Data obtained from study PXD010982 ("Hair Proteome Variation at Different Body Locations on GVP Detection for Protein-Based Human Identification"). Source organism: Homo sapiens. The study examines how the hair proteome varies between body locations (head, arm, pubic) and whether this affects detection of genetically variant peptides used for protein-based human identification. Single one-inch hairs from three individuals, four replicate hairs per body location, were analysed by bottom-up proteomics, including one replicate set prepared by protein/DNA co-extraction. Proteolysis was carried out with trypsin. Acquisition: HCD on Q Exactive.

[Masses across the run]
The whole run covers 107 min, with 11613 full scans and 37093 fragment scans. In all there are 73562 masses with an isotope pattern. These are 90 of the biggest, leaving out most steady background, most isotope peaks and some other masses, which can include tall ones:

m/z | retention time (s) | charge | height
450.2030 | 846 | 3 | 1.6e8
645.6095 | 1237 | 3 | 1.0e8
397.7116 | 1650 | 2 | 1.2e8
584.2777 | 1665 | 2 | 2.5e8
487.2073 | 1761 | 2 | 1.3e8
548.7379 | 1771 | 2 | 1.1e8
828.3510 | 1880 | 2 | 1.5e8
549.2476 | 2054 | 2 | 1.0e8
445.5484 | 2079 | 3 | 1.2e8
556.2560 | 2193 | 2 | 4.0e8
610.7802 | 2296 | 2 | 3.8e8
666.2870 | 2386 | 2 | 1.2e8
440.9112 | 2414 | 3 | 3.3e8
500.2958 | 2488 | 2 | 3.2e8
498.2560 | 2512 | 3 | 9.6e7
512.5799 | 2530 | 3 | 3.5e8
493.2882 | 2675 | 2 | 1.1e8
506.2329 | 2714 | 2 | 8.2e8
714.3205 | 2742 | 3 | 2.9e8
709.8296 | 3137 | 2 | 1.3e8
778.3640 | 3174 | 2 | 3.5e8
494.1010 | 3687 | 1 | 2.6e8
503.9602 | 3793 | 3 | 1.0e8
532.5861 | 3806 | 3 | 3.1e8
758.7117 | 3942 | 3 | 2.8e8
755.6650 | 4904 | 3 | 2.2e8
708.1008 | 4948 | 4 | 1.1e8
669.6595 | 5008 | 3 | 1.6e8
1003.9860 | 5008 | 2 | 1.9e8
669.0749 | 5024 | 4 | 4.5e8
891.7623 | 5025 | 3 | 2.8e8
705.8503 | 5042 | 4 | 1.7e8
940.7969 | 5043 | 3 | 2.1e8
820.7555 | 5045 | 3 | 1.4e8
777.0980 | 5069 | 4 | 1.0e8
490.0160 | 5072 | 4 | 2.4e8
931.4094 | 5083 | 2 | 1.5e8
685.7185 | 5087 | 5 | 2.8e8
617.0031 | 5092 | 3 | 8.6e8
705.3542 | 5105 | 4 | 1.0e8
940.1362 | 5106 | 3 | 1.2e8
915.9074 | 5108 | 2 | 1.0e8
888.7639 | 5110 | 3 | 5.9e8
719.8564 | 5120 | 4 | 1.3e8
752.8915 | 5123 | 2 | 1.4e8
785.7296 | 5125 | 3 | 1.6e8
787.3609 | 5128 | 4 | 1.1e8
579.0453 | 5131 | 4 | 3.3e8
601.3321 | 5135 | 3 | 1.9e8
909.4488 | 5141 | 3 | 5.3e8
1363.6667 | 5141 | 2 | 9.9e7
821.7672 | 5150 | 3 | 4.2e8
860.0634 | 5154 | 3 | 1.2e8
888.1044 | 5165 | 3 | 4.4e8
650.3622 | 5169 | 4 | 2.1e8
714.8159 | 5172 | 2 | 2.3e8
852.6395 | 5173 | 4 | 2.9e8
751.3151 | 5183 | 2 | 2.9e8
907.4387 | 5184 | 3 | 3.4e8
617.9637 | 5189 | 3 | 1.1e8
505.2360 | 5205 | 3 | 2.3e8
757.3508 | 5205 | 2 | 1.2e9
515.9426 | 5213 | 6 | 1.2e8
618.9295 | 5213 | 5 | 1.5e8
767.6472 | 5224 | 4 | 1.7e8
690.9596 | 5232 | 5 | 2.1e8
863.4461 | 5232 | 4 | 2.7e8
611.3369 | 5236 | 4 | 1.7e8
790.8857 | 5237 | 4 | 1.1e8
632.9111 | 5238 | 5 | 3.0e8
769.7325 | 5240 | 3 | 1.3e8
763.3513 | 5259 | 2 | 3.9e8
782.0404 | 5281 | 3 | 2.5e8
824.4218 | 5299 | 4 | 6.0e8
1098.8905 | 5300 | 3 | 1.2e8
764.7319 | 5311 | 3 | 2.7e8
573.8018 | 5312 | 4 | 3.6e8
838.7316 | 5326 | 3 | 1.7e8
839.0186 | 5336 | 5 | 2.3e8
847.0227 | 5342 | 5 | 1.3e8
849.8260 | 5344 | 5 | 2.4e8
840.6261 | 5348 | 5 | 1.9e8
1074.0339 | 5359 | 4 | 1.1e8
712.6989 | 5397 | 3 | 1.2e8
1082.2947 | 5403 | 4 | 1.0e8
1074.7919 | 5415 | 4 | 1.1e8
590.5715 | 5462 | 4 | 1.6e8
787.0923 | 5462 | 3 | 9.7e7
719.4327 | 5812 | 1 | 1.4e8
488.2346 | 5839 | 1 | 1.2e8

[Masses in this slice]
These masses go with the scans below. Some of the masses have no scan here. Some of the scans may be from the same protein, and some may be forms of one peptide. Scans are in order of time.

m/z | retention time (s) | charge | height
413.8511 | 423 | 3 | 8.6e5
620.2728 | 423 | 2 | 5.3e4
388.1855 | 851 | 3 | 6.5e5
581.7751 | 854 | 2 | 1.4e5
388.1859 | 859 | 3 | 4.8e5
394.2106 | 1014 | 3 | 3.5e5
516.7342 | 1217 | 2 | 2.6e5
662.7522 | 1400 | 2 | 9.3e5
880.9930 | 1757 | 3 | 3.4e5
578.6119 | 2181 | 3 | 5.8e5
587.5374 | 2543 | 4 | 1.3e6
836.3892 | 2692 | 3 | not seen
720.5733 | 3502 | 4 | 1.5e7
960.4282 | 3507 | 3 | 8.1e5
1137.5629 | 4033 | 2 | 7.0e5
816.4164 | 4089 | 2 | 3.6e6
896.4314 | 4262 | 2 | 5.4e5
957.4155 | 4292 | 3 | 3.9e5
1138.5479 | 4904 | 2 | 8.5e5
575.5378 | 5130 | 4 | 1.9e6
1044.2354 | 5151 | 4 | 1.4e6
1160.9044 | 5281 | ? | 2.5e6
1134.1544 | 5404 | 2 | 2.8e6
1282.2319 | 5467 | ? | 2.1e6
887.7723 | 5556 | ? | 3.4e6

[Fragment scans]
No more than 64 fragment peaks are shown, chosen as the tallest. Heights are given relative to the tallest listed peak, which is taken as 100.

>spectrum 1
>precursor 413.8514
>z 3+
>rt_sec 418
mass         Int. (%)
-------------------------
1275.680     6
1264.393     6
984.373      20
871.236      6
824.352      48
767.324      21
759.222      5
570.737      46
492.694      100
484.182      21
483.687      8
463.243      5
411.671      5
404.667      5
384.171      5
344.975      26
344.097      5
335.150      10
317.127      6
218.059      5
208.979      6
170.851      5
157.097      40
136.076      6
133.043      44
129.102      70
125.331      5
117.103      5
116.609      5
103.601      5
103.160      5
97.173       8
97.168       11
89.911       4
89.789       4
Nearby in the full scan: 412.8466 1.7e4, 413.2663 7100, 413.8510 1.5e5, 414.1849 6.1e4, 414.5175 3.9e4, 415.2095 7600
Suggested sequence: VGVC(cam)GGSC(cam)KRC(cam) - 0.99
Protein: Keratin, type II cuticular Hb6 (KRT86, O43790) (or a close relative)
Assignments:
335.15 → y2
463.24 → y3
767.32 → y6
384.17 → y6 2+
824.35 → y7
984.37 → y8
492.69 → y8 2+
570.74 → y10 2+
157.10 → b2
483.69 → y8-H2O 2+
484.18 → y8-NH3 2+
129.10 → a2
218.06 → C(cam)G internal
317.13 → GVC(cam) internal
133.04 → immonium C(cam)

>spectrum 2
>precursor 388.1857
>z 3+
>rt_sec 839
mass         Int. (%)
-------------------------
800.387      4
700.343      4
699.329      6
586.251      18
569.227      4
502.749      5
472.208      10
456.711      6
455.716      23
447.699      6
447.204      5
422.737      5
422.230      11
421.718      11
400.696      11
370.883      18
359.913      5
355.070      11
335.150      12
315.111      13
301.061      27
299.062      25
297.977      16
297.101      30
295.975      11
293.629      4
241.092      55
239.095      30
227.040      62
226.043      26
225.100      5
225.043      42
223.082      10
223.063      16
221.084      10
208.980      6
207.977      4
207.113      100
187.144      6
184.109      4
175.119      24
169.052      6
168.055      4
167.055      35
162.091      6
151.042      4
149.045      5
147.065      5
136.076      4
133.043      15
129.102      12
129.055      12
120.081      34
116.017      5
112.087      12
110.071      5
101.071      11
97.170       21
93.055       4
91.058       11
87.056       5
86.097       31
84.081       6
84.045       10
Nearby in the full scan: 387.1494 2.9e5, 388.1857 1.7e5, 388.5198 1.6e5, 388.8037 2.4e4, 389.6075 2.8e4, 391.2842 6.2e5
Suggested sequence: SFQTLNHC(cam)R - 0.99
Protein: Keratin-associated protein 24-1 (KRTAP24-1, Q3LI83) (or a close relative)
Assignments:
175.12 → y1
335.15 → y2
472.21 → y3
586.25 → y4
293.63 → y4 2+
699.33 → y5
800.39 → y6
400.70 → y6 2+
569.23 → y4-NH3
455.72 → y7-H2O 2+
207.11 → a2
84.05 → immonium Q-NH3
86.10 → immonium L/I
87.06 → immonium N
101.07 → immonium Q
110.07 → immonium H
112.09 → immonium R-NH3
120.08 → immonium F
133.04 → immonium C(cam)

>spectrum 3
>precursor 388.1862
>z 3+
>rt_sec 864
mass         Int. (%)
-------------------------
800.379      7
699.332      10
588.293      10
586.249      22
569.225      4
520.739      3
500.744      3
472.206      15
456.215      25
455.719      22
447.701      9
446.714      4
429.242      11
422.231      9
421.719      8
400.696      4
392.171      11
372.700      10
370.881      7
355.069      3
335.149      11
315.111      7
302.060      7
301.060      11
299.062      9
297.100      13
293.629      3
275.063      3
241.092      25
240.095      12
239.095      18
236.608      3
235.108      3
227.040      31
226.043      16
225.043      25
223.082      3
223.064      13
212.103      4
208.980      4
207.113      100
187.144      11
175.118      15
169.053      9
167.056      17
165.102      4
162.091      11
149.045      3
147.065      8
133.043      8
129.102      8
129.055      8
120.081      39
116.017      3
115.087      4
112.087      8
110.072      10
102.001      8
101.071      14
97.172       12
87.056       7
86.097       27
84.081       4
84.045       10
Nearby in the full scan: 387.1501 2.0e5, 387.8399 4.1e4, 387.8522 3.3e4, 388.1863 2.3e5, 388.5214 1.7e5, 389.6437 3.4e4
Same precursor as scan 2 and at about the same time. Shared peaks include that scan's y1, y2, y3, y4, y4 2+, y5, y6 and y6 2+.
Suggested sequence: SFQTLNHC(cam)R - 0.99
Protein: Keratin-associated protein 24-1 (KRTAP24-1, Q3LI83) (or a close relative)
Assignments:
175.12 → y1
335.15 → y2
472.21 → y3
236.61 → y3 2+
586.25 → y4
293.63 → y4 2+
699.33 → y5
800.38 → y6
400.70 → y6 2+
235.11 → b2
569.23 → y4-NH3
455.72 → y7-H2O 2+
456.22 → y7-NH3 2+
207.11 → a2
84.05 → immonium Q-NH3
86.10 → immonium L/I
87.06 → immonium N
101.07 → immonium Q
110.07 → immonium H
112.09 → immonium R-NH3
120.08 → immonium F
133.04 → immonium C(cam)

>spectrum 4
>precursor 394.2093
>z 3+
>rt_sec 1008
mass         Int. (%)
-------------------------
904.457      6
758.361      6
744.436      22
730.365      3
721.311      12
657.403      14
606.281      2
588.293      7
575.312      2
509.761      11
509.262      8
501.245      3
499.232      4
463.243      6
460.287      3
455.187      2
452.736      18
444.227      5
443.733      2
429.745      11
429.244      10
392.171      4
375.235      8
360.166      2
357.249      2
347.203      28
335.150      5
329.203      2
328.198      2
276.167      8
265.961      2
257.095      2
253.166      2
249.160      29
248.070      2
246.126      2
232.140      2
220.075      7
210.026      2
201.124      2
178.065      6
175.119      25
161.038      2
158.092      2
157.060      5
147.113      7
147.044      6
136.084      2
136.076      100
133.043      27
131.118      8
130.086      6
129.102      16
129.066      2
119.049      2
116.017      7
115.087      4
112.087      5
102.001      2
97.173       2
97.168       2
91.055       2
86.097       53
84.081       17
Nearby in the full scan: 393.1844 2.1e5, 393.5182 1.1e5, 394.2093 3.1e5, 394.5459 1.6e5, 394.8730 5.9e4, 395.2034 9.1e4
Suggested sequence: YLC(cam)SGSRPLK - 0.98
Protein: Keratin-associated protein 24-1 (KRTAP24-1, Q3LI83) (or a close relative)
Assignments:
147.11 → y1
357.25 → y3
657.40 → y6
329.20 → y6 2+
744.44 → y7
904.46 → y8
452.74 → y8 2+
129.10 → y1-H2O
130.09 → y1-NH3
443.73 → y8-H2O 2+
444.23 → y8-NH3 2+
249.16 → a2
220.08 → C(cam)S-CO internal
248.07 → C(cam)S internal
84.08 → immonium K-NH3
86.10 → immonium L/I
112.09 → immonium R-NH3
133.04 → immonium C(cam)
136.08 → immonium Y

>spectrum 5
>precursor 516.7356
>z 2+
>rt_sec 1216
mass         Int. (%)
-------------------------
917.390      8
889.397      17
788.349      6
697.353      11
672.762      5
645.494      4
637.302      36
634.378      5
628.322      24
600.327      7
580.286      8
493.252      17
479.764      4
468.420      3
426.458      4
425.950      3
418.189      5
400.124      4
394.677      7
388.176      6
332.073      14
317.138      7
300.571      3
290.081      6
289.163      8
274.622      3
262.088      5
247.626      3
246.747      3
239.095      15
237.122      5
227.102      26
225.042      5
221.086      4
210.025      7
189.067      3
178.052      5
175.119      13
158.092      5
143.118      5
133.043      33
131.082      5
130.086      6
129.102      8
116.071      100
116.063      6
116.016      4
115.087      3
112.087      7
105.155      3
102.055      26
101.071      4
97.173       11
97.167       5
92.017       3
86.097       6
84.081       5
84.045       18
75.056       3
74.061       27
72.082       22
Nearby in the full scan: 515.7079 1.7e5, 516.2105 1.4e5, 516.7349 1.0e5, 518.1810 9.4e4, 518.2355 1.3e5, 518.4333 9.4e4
Suggested sequence: C(cam)TRPIC(cam)EP - 0.95
Protein: Keratin-associated protein 2-1 (KRTAP2-1, Q9BYU5) (or a close relative)
Assignments:
116.07 → y1
262.09 → b2
418.19 → b3
628.32 → b5
788.35 → b6
394.68 → b6 2+
917.39 → b7
227.10 → y2-H2O
133.04 → a1
600.33 → a5
889.40 → a7
74.06 → immonium T
84.05 → immonium E-H2O
86.10 → immonium L/I
102.06 → immonium E
112.09 → immonium R-NH3

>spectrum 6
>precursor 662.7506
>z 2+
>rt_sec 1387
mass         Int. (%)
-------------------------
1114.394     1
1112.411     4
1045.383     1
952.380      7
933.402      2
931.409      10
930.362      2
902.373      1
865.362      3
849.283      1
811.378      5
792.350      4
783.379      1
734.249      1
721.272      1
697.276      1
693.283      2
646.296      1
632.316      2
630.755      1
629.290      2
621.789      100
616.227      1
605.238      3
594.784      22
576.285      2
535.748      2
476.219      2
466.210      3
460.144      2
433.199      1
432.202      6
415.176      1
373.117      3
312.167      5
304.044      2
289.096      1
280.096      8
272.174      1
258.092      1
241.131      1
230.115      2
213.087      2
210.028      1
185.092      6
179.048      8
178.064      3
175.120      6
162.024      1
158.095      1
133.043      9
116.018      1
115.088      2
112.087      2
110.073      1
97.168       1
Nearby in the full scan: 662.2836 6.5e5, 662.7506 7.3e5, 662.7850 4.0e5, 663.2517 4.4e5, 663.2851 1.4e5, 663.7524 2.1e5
Suggested sequence: DPC(cam)C(cam)C(cam)RPVTC(cam) - 0.99
Protein: Keratin-associated protein 2-1 (KRTAP2-1, Q9BYU5) (or a close relative)
Assignments:
179.05 → y1
280.10 → y2
476.22 → y4
632.32 → y5
792.35 → y6
952.38 → y7
1112.41 → y8
605.24 → y9 2+
213.09 → b2
373.12 → b3
849.28 → b6
185.09 → a2
112.09 → immonium R-NH3
133.04 → immonium C(cam)

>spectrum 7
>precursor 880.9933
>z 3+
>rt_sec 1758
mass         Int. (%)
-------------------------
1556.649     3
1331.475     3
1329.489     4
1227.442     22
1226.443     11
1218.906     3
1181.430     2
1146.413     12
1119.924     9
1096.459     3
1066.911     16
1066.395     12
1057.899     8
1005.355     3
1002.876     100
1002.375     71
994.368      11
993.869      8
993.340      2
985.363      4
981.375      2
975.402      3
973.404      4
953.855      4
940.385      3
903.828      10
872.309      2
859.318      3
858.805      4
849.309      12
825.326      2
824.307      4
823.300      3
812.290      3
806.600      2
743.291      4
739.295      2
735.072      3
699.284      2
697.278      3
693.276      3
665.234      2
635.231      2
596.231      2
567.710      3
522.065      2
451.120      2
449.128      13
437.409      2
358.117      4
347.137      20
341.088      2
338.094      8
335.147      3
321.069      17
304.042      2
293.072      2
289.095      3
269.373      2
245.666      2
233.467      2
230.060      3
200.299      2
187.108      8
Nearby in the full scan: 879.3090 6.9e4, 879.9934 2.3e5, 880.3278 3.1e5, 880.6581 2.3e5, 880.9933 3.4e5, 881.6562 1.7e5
Suggested sequence: unidentified

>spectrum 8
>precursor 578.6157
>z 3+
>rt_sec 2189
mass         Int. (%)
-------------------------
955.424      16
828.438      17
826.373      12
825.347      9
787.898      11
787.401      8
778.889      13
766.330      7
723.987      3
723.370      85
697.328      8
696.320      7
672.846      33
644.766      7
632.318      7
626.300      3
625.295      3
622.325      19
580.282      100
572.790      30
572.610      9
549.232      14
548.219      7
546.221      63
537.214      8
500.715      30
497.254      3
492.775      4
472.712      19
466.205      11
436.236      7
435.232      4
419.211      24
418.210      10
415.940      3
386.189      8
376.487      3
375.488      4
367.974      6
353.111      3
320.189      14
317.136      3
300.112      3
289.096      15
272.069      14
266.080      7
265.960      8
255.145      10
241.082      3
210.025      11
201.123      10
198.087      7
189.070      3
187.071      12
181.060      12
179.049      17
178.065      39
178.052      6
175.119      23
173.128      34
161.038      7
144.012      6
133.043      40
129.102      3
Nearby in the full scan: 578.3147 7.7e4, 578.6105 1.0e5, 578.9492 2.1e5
Suggested sequence: C(cam)QTTVC(cam)RPVTC(cam)VPR - 0.99
Protein: Keratin-associated protein 2-1 (KRTAP2-1, Q9BYU5) (or a close relative)
Assignments:
175.12 → y1
632.32 → y5
828.44 → y7
492.78 → y8 2+
572.79 → y9 2+
622.33 → y10 2+
672.85 → y11 2+
723.37 → y12 2+
787.40 → y13 2+
289.10 → b2
255.15 → y2-NH3
778.89 → y13-NH3 2+
272.07 → b2-NH3
133.04 → a1
572.61 → precursor-H2O 3+
787.90 → y13 2+ M+1

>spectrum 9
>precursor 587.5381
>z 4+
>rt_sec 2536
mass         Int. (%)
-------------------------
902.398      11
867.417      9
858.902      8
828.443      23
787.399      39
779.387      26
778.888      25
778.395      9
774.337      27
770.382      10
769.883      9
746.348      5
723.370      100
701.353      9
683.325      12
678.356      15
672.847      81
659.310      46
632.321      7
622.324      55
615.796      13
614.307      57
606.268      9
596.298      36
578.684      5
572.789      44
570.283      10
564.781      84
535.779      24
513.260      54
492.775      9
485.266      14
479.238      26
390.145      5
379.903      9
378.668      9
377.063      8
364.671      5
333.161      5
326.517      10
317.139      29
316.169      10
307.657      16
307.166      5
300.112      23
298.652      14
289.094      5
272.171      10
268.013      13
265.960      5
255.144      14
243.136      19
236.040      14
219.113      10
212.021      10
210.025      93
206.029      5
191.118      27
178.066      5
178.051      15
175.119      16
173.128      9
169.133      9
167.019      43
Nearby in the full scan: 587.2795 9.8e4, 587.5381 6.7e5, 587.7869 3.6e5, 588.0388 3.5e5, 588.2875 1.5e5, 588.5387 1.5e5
Against scan 8, the neutral mass is about 613.30 Da heavier. Shared peaks include that scan's y5, y7, y8 2+, y9 2+, y10 2+, y11 2+, y12 2+ and y13 2+. Shifted by that mass: scan 8's b2 to 902.40 (b7 here).
Suggested sequence: C(cam)RPVTC(cam)QTTVC(cam)RPVTC(cam)VPR - 0.99
Protein: Keratin-associated protein 2-1 (KRTAP2-1, Q9BYU5) (or a close relative)
Assignments:
175.12 → y1
272.17 → y2
632.32 → y5
828.44 → y7
492.78 → y8 2+
572.79 → y9 2+
622.32 → y10 2+
672.85 → y11 2+
723.37 → y12 2+
787.40 → y13 2+
867.42 → y14 2+
317.14 → b2
513.26 → b4
614.31 → b5
307.66 → b5 2+
774.34 → b6
902.40 → b7
255.14 → y2-NH3
778.40 → y13-H2O 2+
778.89 → y13-NH3 2+
858.90 → y14-NH3 2+
300.11 → b2-NH3
596.30 → b5-H2O
298.65 → b5-H2O 2+
378.67 → b6-H2O 2+
485.27 → a4
746.35 → a6
289.09 → C(cam)Q internal
390.15 → TC(cam)Q internal
779.39 → y13-NH3 2+ M+1

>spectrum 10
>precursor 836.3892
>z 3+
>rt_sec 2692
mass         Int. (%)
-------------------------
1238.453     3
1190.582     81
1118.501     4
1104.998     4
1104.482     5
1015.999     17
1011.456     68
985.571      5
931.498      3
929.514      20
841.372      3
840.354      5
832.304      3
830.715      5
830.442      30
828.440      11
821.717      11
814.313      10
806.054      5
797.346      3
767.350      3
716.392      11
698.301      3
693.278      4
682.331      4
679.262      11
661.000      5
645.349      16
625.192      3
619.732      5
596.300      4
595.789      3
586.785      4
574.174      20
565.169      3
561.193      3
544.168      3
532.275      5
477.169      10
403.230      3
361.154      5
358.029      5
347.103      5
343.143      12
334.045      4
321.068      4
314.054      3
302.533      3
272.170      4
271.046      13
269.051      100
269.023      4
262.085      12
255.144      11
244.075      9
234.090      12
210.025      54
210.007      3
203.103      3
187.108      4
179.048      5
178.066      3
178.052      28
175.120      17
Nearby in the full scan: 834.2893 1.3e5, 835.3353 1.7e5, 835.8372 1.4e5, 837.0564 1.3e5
Compared with scan 9, the neutral mass is about 160.02 Da heavier. The peaks in common include scan 9's y1, y2 and y7. Shifted by that mass: scan 9's b2 to 477.17 (b3 here).
Suggested sequence: C(cam)C(cam)RPVTC(cam)QTTVC(cam)RPVTC(cam)VPR - 0.75
Protein: Keratin-associated protein 2-1 (KRTAP2-1, Q9BYU5) (or a close relative), if the peptide is right
Assignments:
175.12 → y1
272.17 → y2
828.44 → y7
1016.00 → y17 2+
321.07 → b2
477.17 → b3
840.35 → b13 2+
1118.50 → b18 2+
255.14 → y2-NH3
830.72 → precursor-NH3 3+

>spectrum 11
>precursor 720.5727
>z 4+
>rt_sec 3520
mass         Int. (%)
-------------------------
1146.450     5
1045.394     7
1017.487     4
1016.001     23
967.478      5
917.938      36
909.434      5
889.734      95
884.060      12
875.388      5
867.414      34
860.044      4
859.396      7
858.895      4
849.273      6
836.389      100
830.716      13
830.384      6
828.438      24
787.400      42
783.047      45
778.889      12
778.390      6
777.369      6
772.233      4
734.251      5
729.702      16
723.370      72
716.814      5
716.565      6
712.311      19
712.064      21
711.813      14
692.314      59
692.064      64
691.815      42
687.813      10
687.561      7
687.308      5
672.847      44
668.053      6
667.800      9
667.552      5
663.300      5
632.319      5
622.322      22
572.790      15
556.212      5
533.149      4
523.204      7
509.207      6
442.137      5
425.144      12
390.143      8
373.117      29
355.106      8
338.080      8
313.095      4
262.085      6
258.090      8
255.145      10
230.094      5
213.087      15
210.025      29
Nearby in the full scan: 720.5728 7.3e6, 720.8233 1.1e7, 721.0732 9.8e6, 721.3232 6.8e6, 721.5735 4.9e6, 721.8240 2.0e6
Compared with scan 9, this peptide measures about 532.14 Da heavier. Recurring here: scan 9's y5, y7, y9 2+, y10 2+, y11 2+, y12 2+, y13 2+ and y14 2+. Moved by the same mass: that scan's b2 to 849.27 (b6 here), b4 to 1045.39 (b8 here), b5 to 1146.45 (b9 here).
Suggested sequence: DPC(cam)C(cam)C(cam)RPVTC(cam)QTTVC(cam)RPVTC(cam)VPR - 0.99
Protein: Keratin-associated protein 2-1 (KRTAP2-1, Q9BYU5) (or a close relative)
Assignments:
632.32 → y5
828.44 → y7
572.79 → y9 2+
622.32 → y10 2+
672.85 → y11 2+
723.37 → y12 2+
787.40 → y13 2+
867.41 → y14 2+
917.94 → y15 2+
967.48 → y16 2+
1016.00 → y17 2+
729.70 → y18 3+
783.05 → y19 3+
836.39 → y20 3+
889.73 → y21 3+
667.55 → y21 4+
691.82 → y22 4+
213.09 → b2
373.12 → b3
533.15 → b4
849.27 → b6
425.14 → b6 2+
1045.39 → b8
523.20 → b8 2+
1146.45 → b9
255.15 → y2-NH3
778.39 → y13-H2O 2+
778.89 → y13-NH3 2+
858.90 → y14-NH3 2+
355.11 → b3-H2O
230.09 → PC(cam)-CO internal
258.09 → PC(cam) internal
262.09 → TC(cam) internal
390.14 → TC(cam)Q internal
687.31 → PVTC(cam)QT internal
734.25 → PC(cam)C(cam)C(cam)R internal
667.80 → y21 4+ M+1
668.05 → y21 4+ M+2
692.06 → y22 4+ M+1
692.31 → y22 4+ M+2
859.40 → y14-NH3 2+ M+1

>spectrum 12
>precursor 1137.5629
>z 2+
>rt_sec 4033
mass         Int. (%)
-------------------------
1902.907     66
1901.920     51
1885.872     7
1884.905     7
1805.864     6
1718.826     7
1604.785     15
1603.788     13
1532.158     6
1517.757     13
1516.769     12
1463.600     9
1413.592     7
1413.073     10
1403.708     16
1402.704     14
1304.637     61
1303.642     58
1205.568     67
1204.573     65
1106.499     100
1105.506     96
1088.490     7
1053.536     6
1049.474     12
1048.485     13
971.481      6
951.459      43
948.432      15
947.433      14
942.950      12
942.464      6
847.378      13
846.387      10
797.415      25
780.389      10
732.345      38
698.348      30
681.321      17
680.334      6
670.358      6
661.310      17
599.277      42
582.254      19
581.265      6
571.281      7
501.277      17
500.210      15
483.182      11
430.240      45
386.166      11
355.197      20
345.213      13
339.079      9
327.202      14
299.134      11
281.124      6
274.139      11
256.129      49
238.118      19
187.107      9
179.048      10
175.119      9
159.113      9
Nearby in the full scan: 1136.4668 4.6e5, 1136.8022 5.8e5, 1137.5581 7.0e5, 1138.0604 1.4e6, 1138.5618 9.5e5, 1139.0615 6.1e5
Suggested sequence: VSSVPSNSNVVVGTTNAC(cam)APSAR - 0.99
Protein: Keratin, type II cuticular Hb6 (KRT86, O43790) (or a close relative)
Assignments:
175.12 → y1
430.24 → y4
501.28 → y5
661.31 → y6
732.35 → y7
846.39 → y8
947.43 → y9
1048.49 → y10
1105.51 → y11
1204.57 → y12
1303.64 → y13
1402.70 → y14
1516.77 → y15
1603.79 → y16
1901.92 → y19
951.46 → y19 2+
187.11 → b2
274.14 → b3
971.48 → b10
1088.49 → y11-NH3
1884.91 → y19-NH3
942.46 → y19-H2O 2+
942.95 → y19-NH3 2+
256.13 → b3-H2O
355.20 → b4-H2O
159.11 → a2
281.12 → PSN-H2O internal
299.13 → PSN internal
386.17 → PSNS internal
500.21 → PSNSN internal
599.28 → PSNSNV internal
948.43 → y9 M+1
1205.57 → y12 M+1
1304.64 → y13 M+1
1403.71 → y14 M+1
1604.79 → y16 M+1
1902.91 → y19 M+1

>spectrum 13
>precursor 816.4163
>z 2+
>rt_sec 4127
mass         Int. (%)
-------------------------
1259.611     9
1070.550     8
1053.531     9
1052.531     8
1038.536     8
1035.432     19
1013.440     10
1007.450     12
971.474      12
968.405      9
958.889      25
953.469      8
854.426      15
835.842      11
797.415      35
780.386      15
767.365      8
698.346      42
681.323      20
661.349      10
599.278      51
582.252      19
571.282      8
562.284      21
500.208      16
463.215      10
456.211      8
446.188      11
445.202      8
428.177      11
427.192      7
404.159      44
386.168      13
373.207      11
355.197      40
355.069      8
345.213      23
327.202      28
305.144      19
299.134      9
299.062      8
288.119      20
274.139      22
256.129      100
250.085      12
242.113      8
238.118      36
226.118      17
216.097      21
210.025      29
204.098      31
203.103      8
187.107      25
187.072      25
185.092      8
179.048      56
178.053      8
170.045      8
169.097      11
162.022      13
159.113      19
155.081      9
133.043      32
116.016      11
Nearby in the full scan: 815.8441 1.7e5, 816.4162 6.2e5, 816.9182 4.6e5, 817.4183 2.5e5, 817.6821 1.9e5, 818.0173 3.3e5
Against scan 12, this peptide measures about 642.29 Da lighter. Shared peaks include that scan's b2, b3 and b10. Shifted by that mass: scan 12's y8 to 204.10 (y2 here), y9 to 305.14 (y3 here), y11 to 463.22 (y5 here), y12 to 562.28 (y6 here), y13 to 661.35 (y7 here).
Suggested sequence: VSSVPSNSNVVVGTTNA - 0.99
Protein: Keratin, type II cuticular Hb6 (KRT86, O43790) (or a close relative)
Assignments:
204.10 → y2
305.14 → y3
463.22 → y5
562.28 → y6
661.35 → y7
1259.61 → y13
187.11 → b2
274.14 → b3
373.21 → b4
971.47 → b10
1070.55 → b11
187.07 → y2-NH3
288.12 → y3-NH3
445.20 → y5-H2O
446.19 → y5-NH3
169.10 → b2-H2O
256.13 → b3-H2O
355.20 → b4-H2O
953.47 → b10-H2O
1052.53 → b11-H2O
1053.53 → b11-NH3
159.11 → a2
345.21 → a4
299.13 → PSN internal
386.17 → PSNS internal
500.21 → PSNSN internal
599.28 → PSNSNV internal

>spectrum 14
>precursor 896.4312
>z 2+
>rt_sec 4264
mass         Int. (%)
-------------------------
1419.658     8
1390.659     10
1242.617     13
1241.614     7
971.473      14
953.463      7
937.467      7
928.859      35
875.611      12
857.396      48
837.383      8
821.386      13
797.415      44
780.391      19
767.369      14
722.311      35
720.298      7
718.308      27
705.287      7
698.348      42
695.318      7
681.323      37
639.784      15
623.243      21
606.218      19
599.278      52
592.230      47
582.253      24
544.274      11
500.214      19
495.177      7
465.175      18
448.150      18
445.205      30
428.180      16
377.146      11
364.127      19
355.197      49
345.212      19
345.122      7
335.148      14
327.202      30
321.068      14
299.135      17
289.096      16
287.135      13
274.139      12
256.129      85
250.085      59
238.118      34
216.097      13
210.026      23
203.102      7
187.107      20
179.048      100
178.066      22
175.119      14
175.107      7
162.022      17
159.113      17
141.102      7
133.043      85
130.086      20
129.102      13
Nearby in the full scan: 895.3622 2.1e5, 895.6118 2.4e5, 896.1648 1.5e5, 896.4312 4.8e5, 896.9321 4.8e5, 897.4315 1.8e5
Against scan 13, this peptide measures about 160.03 Da heavier. The peaks in common include scan 13's b2, b3 and b10. Shifted by that mass: that scan's y2 to 364.13 (y3 here), y3 to 465.18 (y4 here), y5 to 623.24 (y6 here), y6 to 722.31 (y7 here), y7 to 821.39 (y8 here).
Suggested sequence: VSSVPSNSNVVVGTTNAC(cam) - 0.99
Protein: Keratin, type II cuticular Hb6 (KRT86, O43790) (or a close relative)
Assignments:
179.05 → y1
250.09 → y2
364.13 → y3
465.18 → y4
623.24 → y6
722.31 → y7
821.39 → y8
1419.66 → y14
187.11 → b2
274.14 → b3
971.47 → b10
448.15 → y4-NH3
606.22 → y6-NH3
705.29 → y7-NH3
256.13 → b3-H2O
355.20 → b4-H2O
953.46 → b10-H2O
159.11 → a2
287.14 → TNA internal
299.14 → PSN internal
599.28 → PSNSNV internal
133.04 → immonium C(cam)

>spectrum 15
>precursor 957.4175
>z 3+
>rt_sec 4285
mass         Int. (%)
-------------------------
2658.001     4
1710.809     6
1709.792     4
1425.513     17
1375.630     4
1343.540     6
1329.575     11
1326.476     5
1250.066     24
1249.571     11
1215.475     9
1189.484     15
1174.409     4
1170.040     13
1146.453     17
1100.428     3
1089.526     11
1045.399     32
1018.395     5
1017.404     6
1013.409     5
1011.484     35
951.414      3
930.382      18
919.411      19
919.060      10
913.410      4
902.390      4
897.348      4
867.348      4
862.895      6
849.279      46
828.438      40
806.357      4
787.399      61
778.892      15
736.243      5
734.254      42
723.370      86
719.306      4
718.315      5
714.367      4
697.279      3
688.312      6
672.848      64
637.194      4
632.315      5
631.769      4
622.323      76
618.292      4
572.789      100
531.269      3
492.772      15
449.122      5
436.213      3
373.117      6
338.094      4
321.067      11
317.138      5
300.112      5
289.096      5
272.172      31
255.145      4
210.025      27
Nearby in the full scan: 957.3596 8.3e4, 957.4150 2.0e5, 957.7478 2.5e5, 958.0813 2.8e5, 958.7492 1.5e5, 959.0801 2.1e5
Compared with scan 11, this peptide measures about 9.03 Da lighter. Shared peaks include that scan's b9, y5, y7, y9 2+, y10 2+, y11 2+, y12 2+ and y13 2+. Shifted by that mass, divided by the ion's charge: that scan's y14 2+ to 862.90, y15 2+ to 913.41, y17 2+ to 1011.48.
Suggested sequence: DPC(cam)C(cam)C(cam)RPVTC(triox)QTTVC(cam)RPVTC(cam)VPR - 0.90
Protein: Keratin-associated protein 2-1 (KRTAP2-1, Q9BYU5) (or a close relative)
Assignments:
272.17 → y2
531.27 → y4
632.32 → y5
828.44 → y7
492.77 → y8 2+
572.79 → y9 2+
622.32 → y10 2+
672.85 → y11 2+
723.37 → y12 2+
787.40 → y13 2+
862.90 → y14 2+
913.41 → y15 2+
1011.48 → y17 2+
1089.53 → y18 2+
1249.57 → y20 2+
1329.58 → y21 2+
373.12 → b3
849.28 → b6
1045.40 → b8
1146.45 → b9
1425.51 → b11
255.15 → y2-NH3
778.89 → y13-NH3 2+
1017.40 → a8
951.41 → precursor-H2O 3+
317.14 → C(cam)R internal
321.07 → C(cam)C(cam) internal
734.25 → PC(cam)C(cam)C(cam)R internal
1250.07 → y20 2+ M+1

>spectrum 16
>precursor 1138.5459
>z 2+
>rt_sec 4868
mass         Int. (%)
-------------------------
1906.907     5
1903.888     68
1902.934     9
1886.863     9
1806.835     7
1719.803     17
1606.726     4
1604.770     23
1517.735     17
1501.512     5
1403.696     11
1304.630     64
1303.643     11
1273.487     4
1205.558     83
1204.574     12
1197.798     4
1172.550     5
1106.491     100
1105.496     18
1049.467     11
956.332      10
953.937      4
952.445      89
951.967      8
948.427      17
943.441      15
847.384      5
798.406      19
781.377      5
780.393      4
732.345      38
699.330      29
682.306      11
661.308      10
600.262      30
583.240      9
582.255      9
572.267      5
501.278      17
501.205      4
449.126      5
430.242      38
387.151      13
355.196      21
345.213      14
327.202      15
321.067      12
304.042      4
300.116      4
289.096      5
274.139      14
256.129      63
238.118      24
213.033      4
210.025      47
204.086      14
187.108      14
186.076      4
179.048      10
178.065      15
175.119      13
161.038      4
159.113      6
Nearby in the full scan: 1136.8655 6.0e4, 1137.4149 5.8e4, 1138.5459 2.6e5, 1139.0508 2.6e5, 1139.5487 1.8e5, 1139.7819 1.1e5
Against scan 12, the neutral mass is about 1.97 Da heavier. Shared peaks include that scan's b2, b3, y1, y4, y5, y6 and y7. Moved by the same mass, divided by the ion's charge: that scan's y19 to 1903.89, y19 2+ to 952.45.
Suggested sequence: VSSVPSN(deam)SNVVVGTTN(deam)AC(cam)APSAR - 0.99
Protein: Keratin, type II cuticular Hb6 (KRT86, O43790) (or a close relative)
Assignments:
175.12 → y1
430.24 → y4
501.28 → y5
661.31 → y6
732.35 → y7
948.43 → y9
1049.47 → y10
1106.49 → y11
1205.56 → y12
1304.63 → y13
1403.70 → y14
1517.74 → y15
1604.77 → y16
1719.80 → y17
1806.84 → y18
1903.89 → y19
952.45 → y19 2+
187.11 → b2
274.14 → b3
1886.86 → y19-NH3
943.44 → y19-H2O 2+
256.13 → b3-H2O
355.20 → b4-H2O
159.11 → a2
300.12 → PSN(deam) internal
387.15 → PSN(deam)S internal
600.26 → PSN(deam)SNV internal

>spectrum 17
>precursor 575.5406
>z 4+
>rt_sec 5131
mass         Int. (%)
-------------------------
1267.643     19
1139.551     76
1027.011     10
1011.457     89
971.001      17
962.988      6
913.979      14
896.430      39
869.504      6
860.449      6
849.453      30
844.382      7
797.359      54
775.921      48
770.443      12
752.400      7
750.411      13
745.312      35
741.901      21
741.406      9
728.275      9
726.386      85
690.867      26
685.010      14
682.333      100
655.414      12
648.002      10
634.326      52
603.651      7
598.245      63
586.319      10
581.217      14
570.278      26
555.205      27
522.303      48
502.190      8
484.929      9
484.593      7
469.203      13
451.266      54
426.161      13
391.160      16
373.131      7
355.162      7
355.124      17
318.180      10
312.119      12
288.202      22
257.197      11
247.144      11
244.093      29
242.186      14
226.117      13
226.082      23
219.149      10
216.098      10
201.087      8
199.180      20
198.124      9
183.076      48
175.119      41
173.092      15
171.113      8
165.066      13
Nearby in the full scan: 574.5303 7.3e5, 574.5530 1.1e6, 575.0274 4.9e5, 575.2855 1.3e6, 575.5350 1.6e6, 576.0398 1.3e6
Suggested sequence: TAAENEFVGLKKDVDAAFMN(deam)K - 0.80
Protein: Keratin, type II cytoskeletal 2 oral (KRT76, Q01546) (or a close relative), if the peptide is right
Assignments:
682.33 → y6
797.36 → y7
896.43 → y8
1011.46 → y9
1139.55 → y10
570.28 → y10 2+
1267.64 → y11
634.33 → y11 2+
690.87 → y12 2+
173.09 → b2
226.12 → b3-H2O
355.16 → b4-H2O
469.20 → b5-H2O
598.25 → b6-H2O
745.31 → b7-H2O
844.38 → b8-H2O
171.11 → GL internal
183.08 → AE-H2O internal
201.09 → AE internal
216.10 → EN-CO internal
219.15 → FV-CO internal
226.08 → EN-H2O internal
244.09 → EN internal
247.14 → FV internal

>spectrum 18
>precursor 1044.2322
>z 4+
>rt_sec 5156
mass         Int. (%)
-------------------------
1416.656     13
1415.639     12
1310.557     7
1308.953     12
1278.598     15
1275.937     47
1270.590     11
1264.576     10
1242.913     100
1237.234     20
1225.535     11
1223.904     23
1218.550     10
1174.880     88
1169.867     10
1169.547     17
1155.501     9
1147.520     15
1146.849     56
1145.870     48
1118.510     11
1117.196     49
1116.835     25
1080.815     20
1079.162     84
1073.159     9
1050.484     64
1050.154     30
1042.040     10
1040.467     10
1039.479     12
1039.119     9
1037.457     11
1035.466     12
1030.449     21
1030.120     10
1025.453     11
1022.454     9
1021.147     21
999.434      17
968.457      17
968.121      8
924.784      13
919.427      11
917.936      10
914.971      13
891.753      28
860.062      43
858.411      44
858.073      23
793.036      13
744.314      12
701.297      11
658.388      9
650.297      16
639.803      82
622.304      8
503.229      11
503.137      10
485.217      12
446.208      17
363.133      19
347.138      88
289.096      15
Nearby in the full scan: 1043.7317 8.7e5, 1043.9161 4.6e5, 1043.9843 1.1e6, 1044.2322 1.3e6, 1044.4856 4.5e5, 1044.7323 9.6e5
Suggested sequence: SC(cam)VVGFSSLSSC(cam)EVTPVGSPRPGTSGWDSC(cam)RAPGPGFSSR at M+2 - 0.90
Protein: Keratin, type II cytoskeletal 80 (KRT80, Q6KB66) (or a close relative)
Assignments:
1278.60 → y12
639.80 → y12 2+
858.07 → y25 3+
891.75 → y26 3+
924.78 → y27 3+
1021.15 → y29 3+
1050.15 → y30 3+
1079.16 → y31 3+
1116.84 → y32 3+
1145.87 → y33 3+
1223.90 → y35 3+
1242.91 → y36 3+
1275.94 → y37 3+
1308.95 → y38 3+
347.14 → b3
446.21 → b4
503.23 → b5
650.30 → b6
1174.88 → b34 3+
858.41 → y9-NH3
485.22 → b5-H2O
919.43 → b9-H2O
622.30 → a6
1039.48 → precursor-NH3 4+
1050.48 → y30 3+ M+1

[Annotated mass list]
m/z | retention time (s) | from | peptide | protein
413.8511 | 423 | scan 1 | VGVC(cam)GGSC(cam)KRC(cam) | KRT86 (or a close relative)
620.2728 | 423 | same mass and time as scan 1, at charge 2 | VGVC(cam)GGSC(cam)KRC(cam) | KRT86 (or a close relative)
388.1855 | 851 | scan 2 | SFQTLNHC(cam)R | KRTAP24-1 (or a close relative)
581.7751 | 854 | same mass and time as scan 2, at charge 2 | SFQTLNHC(cam)R | KRTAP24-1 (or a close relative)
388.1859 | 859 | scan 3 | SFQTLNHC(cam)R | KRTAP24-1 (or a close relative)
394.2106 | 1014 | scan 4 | YLC(cam)SGSRPLK | KRTAP24-1 (or a close relative)
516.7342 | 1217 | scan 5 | C(cam)TRPIC(cam)EP | KRTAP2-1 (or a close relative)
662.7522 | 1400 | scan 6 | DPC(cam)C(cam)C(cam)RPVTC(cam) | KRTAP2-1 (or a close relative)
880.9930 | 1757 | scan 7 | unassigned | -
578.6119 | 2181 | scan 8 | C(cam)QTTVC(cam)RPVTC(cam)VPR | KRTAP2-1 (or a close relative)
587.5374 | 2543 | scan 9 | C(cam)RPVTC(cam)QTTVC(cam)RPVTC(cam)VPR | KRTAP2-1 (or a close relative)
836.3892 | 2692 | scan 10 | C(cam)C(cam)RPVTC(cam)QTTVC(cam)RPVTC(cam)VPR (uncertain) | KRTAP2-1 (or a close relative), if the peptide is right
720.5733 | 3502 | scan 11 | DPC(cam)C(cam)C(cam)RPVTC(cam)QTTVC(cam)RPVTC(cam)VPR | KRTAP2-1 (or a close relative)
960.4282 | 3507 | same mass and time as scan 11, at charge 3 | DPC(cam)C(cam)C(cam)RPVTC(cam)QTTVC(cam)RPVTC(cam)VPR | KRTAP2-1 (or a close relative)
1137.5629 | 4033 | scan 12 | VSSVPSNSNVVVGTTNAC(cam)APSAR | KRT86 (or a close relative)
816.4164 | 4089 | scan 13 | VSSVPSNSNVVVGTTNA | KRT86 (or a close relative)
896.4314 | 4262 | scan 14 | VSSVPSNSNVVVGTTNAC(cam) | KRT86 (or a close relative)
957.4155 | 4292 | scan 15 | DPC(cam)C(cam)C(cam)RPVTC(triox)QTTVC(cam)RPVTC(cam)VPR | KRTAP2-1 (or a close relative)
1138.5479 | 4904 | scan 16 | VSSVPSN(deam)SNVVVGTTN(deam)AC(cam)APSAR | KRT86 (or a close relative)
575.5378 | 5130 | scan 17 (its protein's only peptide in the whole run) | TAAENEFVGLKKDVDAAFMN(deam)K (uncertain) | KRT76 (or a close relative), if the peptide is right (rests on one peptide)
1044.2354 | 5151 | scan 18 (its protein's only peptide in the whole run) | SC(cam)VVGFSSLSSC(cam)EVTPVGSPRPGTSGWDSC(cam)RAPGPGFSSR at M+2 | KRT80 (or a close relative) (rests on one peptide)
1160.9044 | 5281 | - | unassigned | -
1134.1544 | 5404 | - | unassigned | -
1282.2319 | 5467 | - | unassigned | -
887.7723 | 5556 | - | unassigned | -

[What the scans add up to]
- Scans 1, 12, 13, 14 and 16: 4 peptides of Keratin, type II cuticular Hb6 (KRT86, O43790). These scans cover residues 453-486 of its 486 residues.
- Scans 2, 3 and 4: 2 peptides of Keratin-associated protein 24-1 (KRTAP24-1, Q3LI83). These scans cover residues 161-169 and 243-252 of its 254 residues.
- Scans 5, 6, 8, 9, 11 and 15: 5 peptides of Keratin-associated protein 2-1 (KRTAP2-1, Q9BYU5). These scans cover residues 27-57 of its 128 residues. Each could also come from a close relative. Scan 10 may belong here too.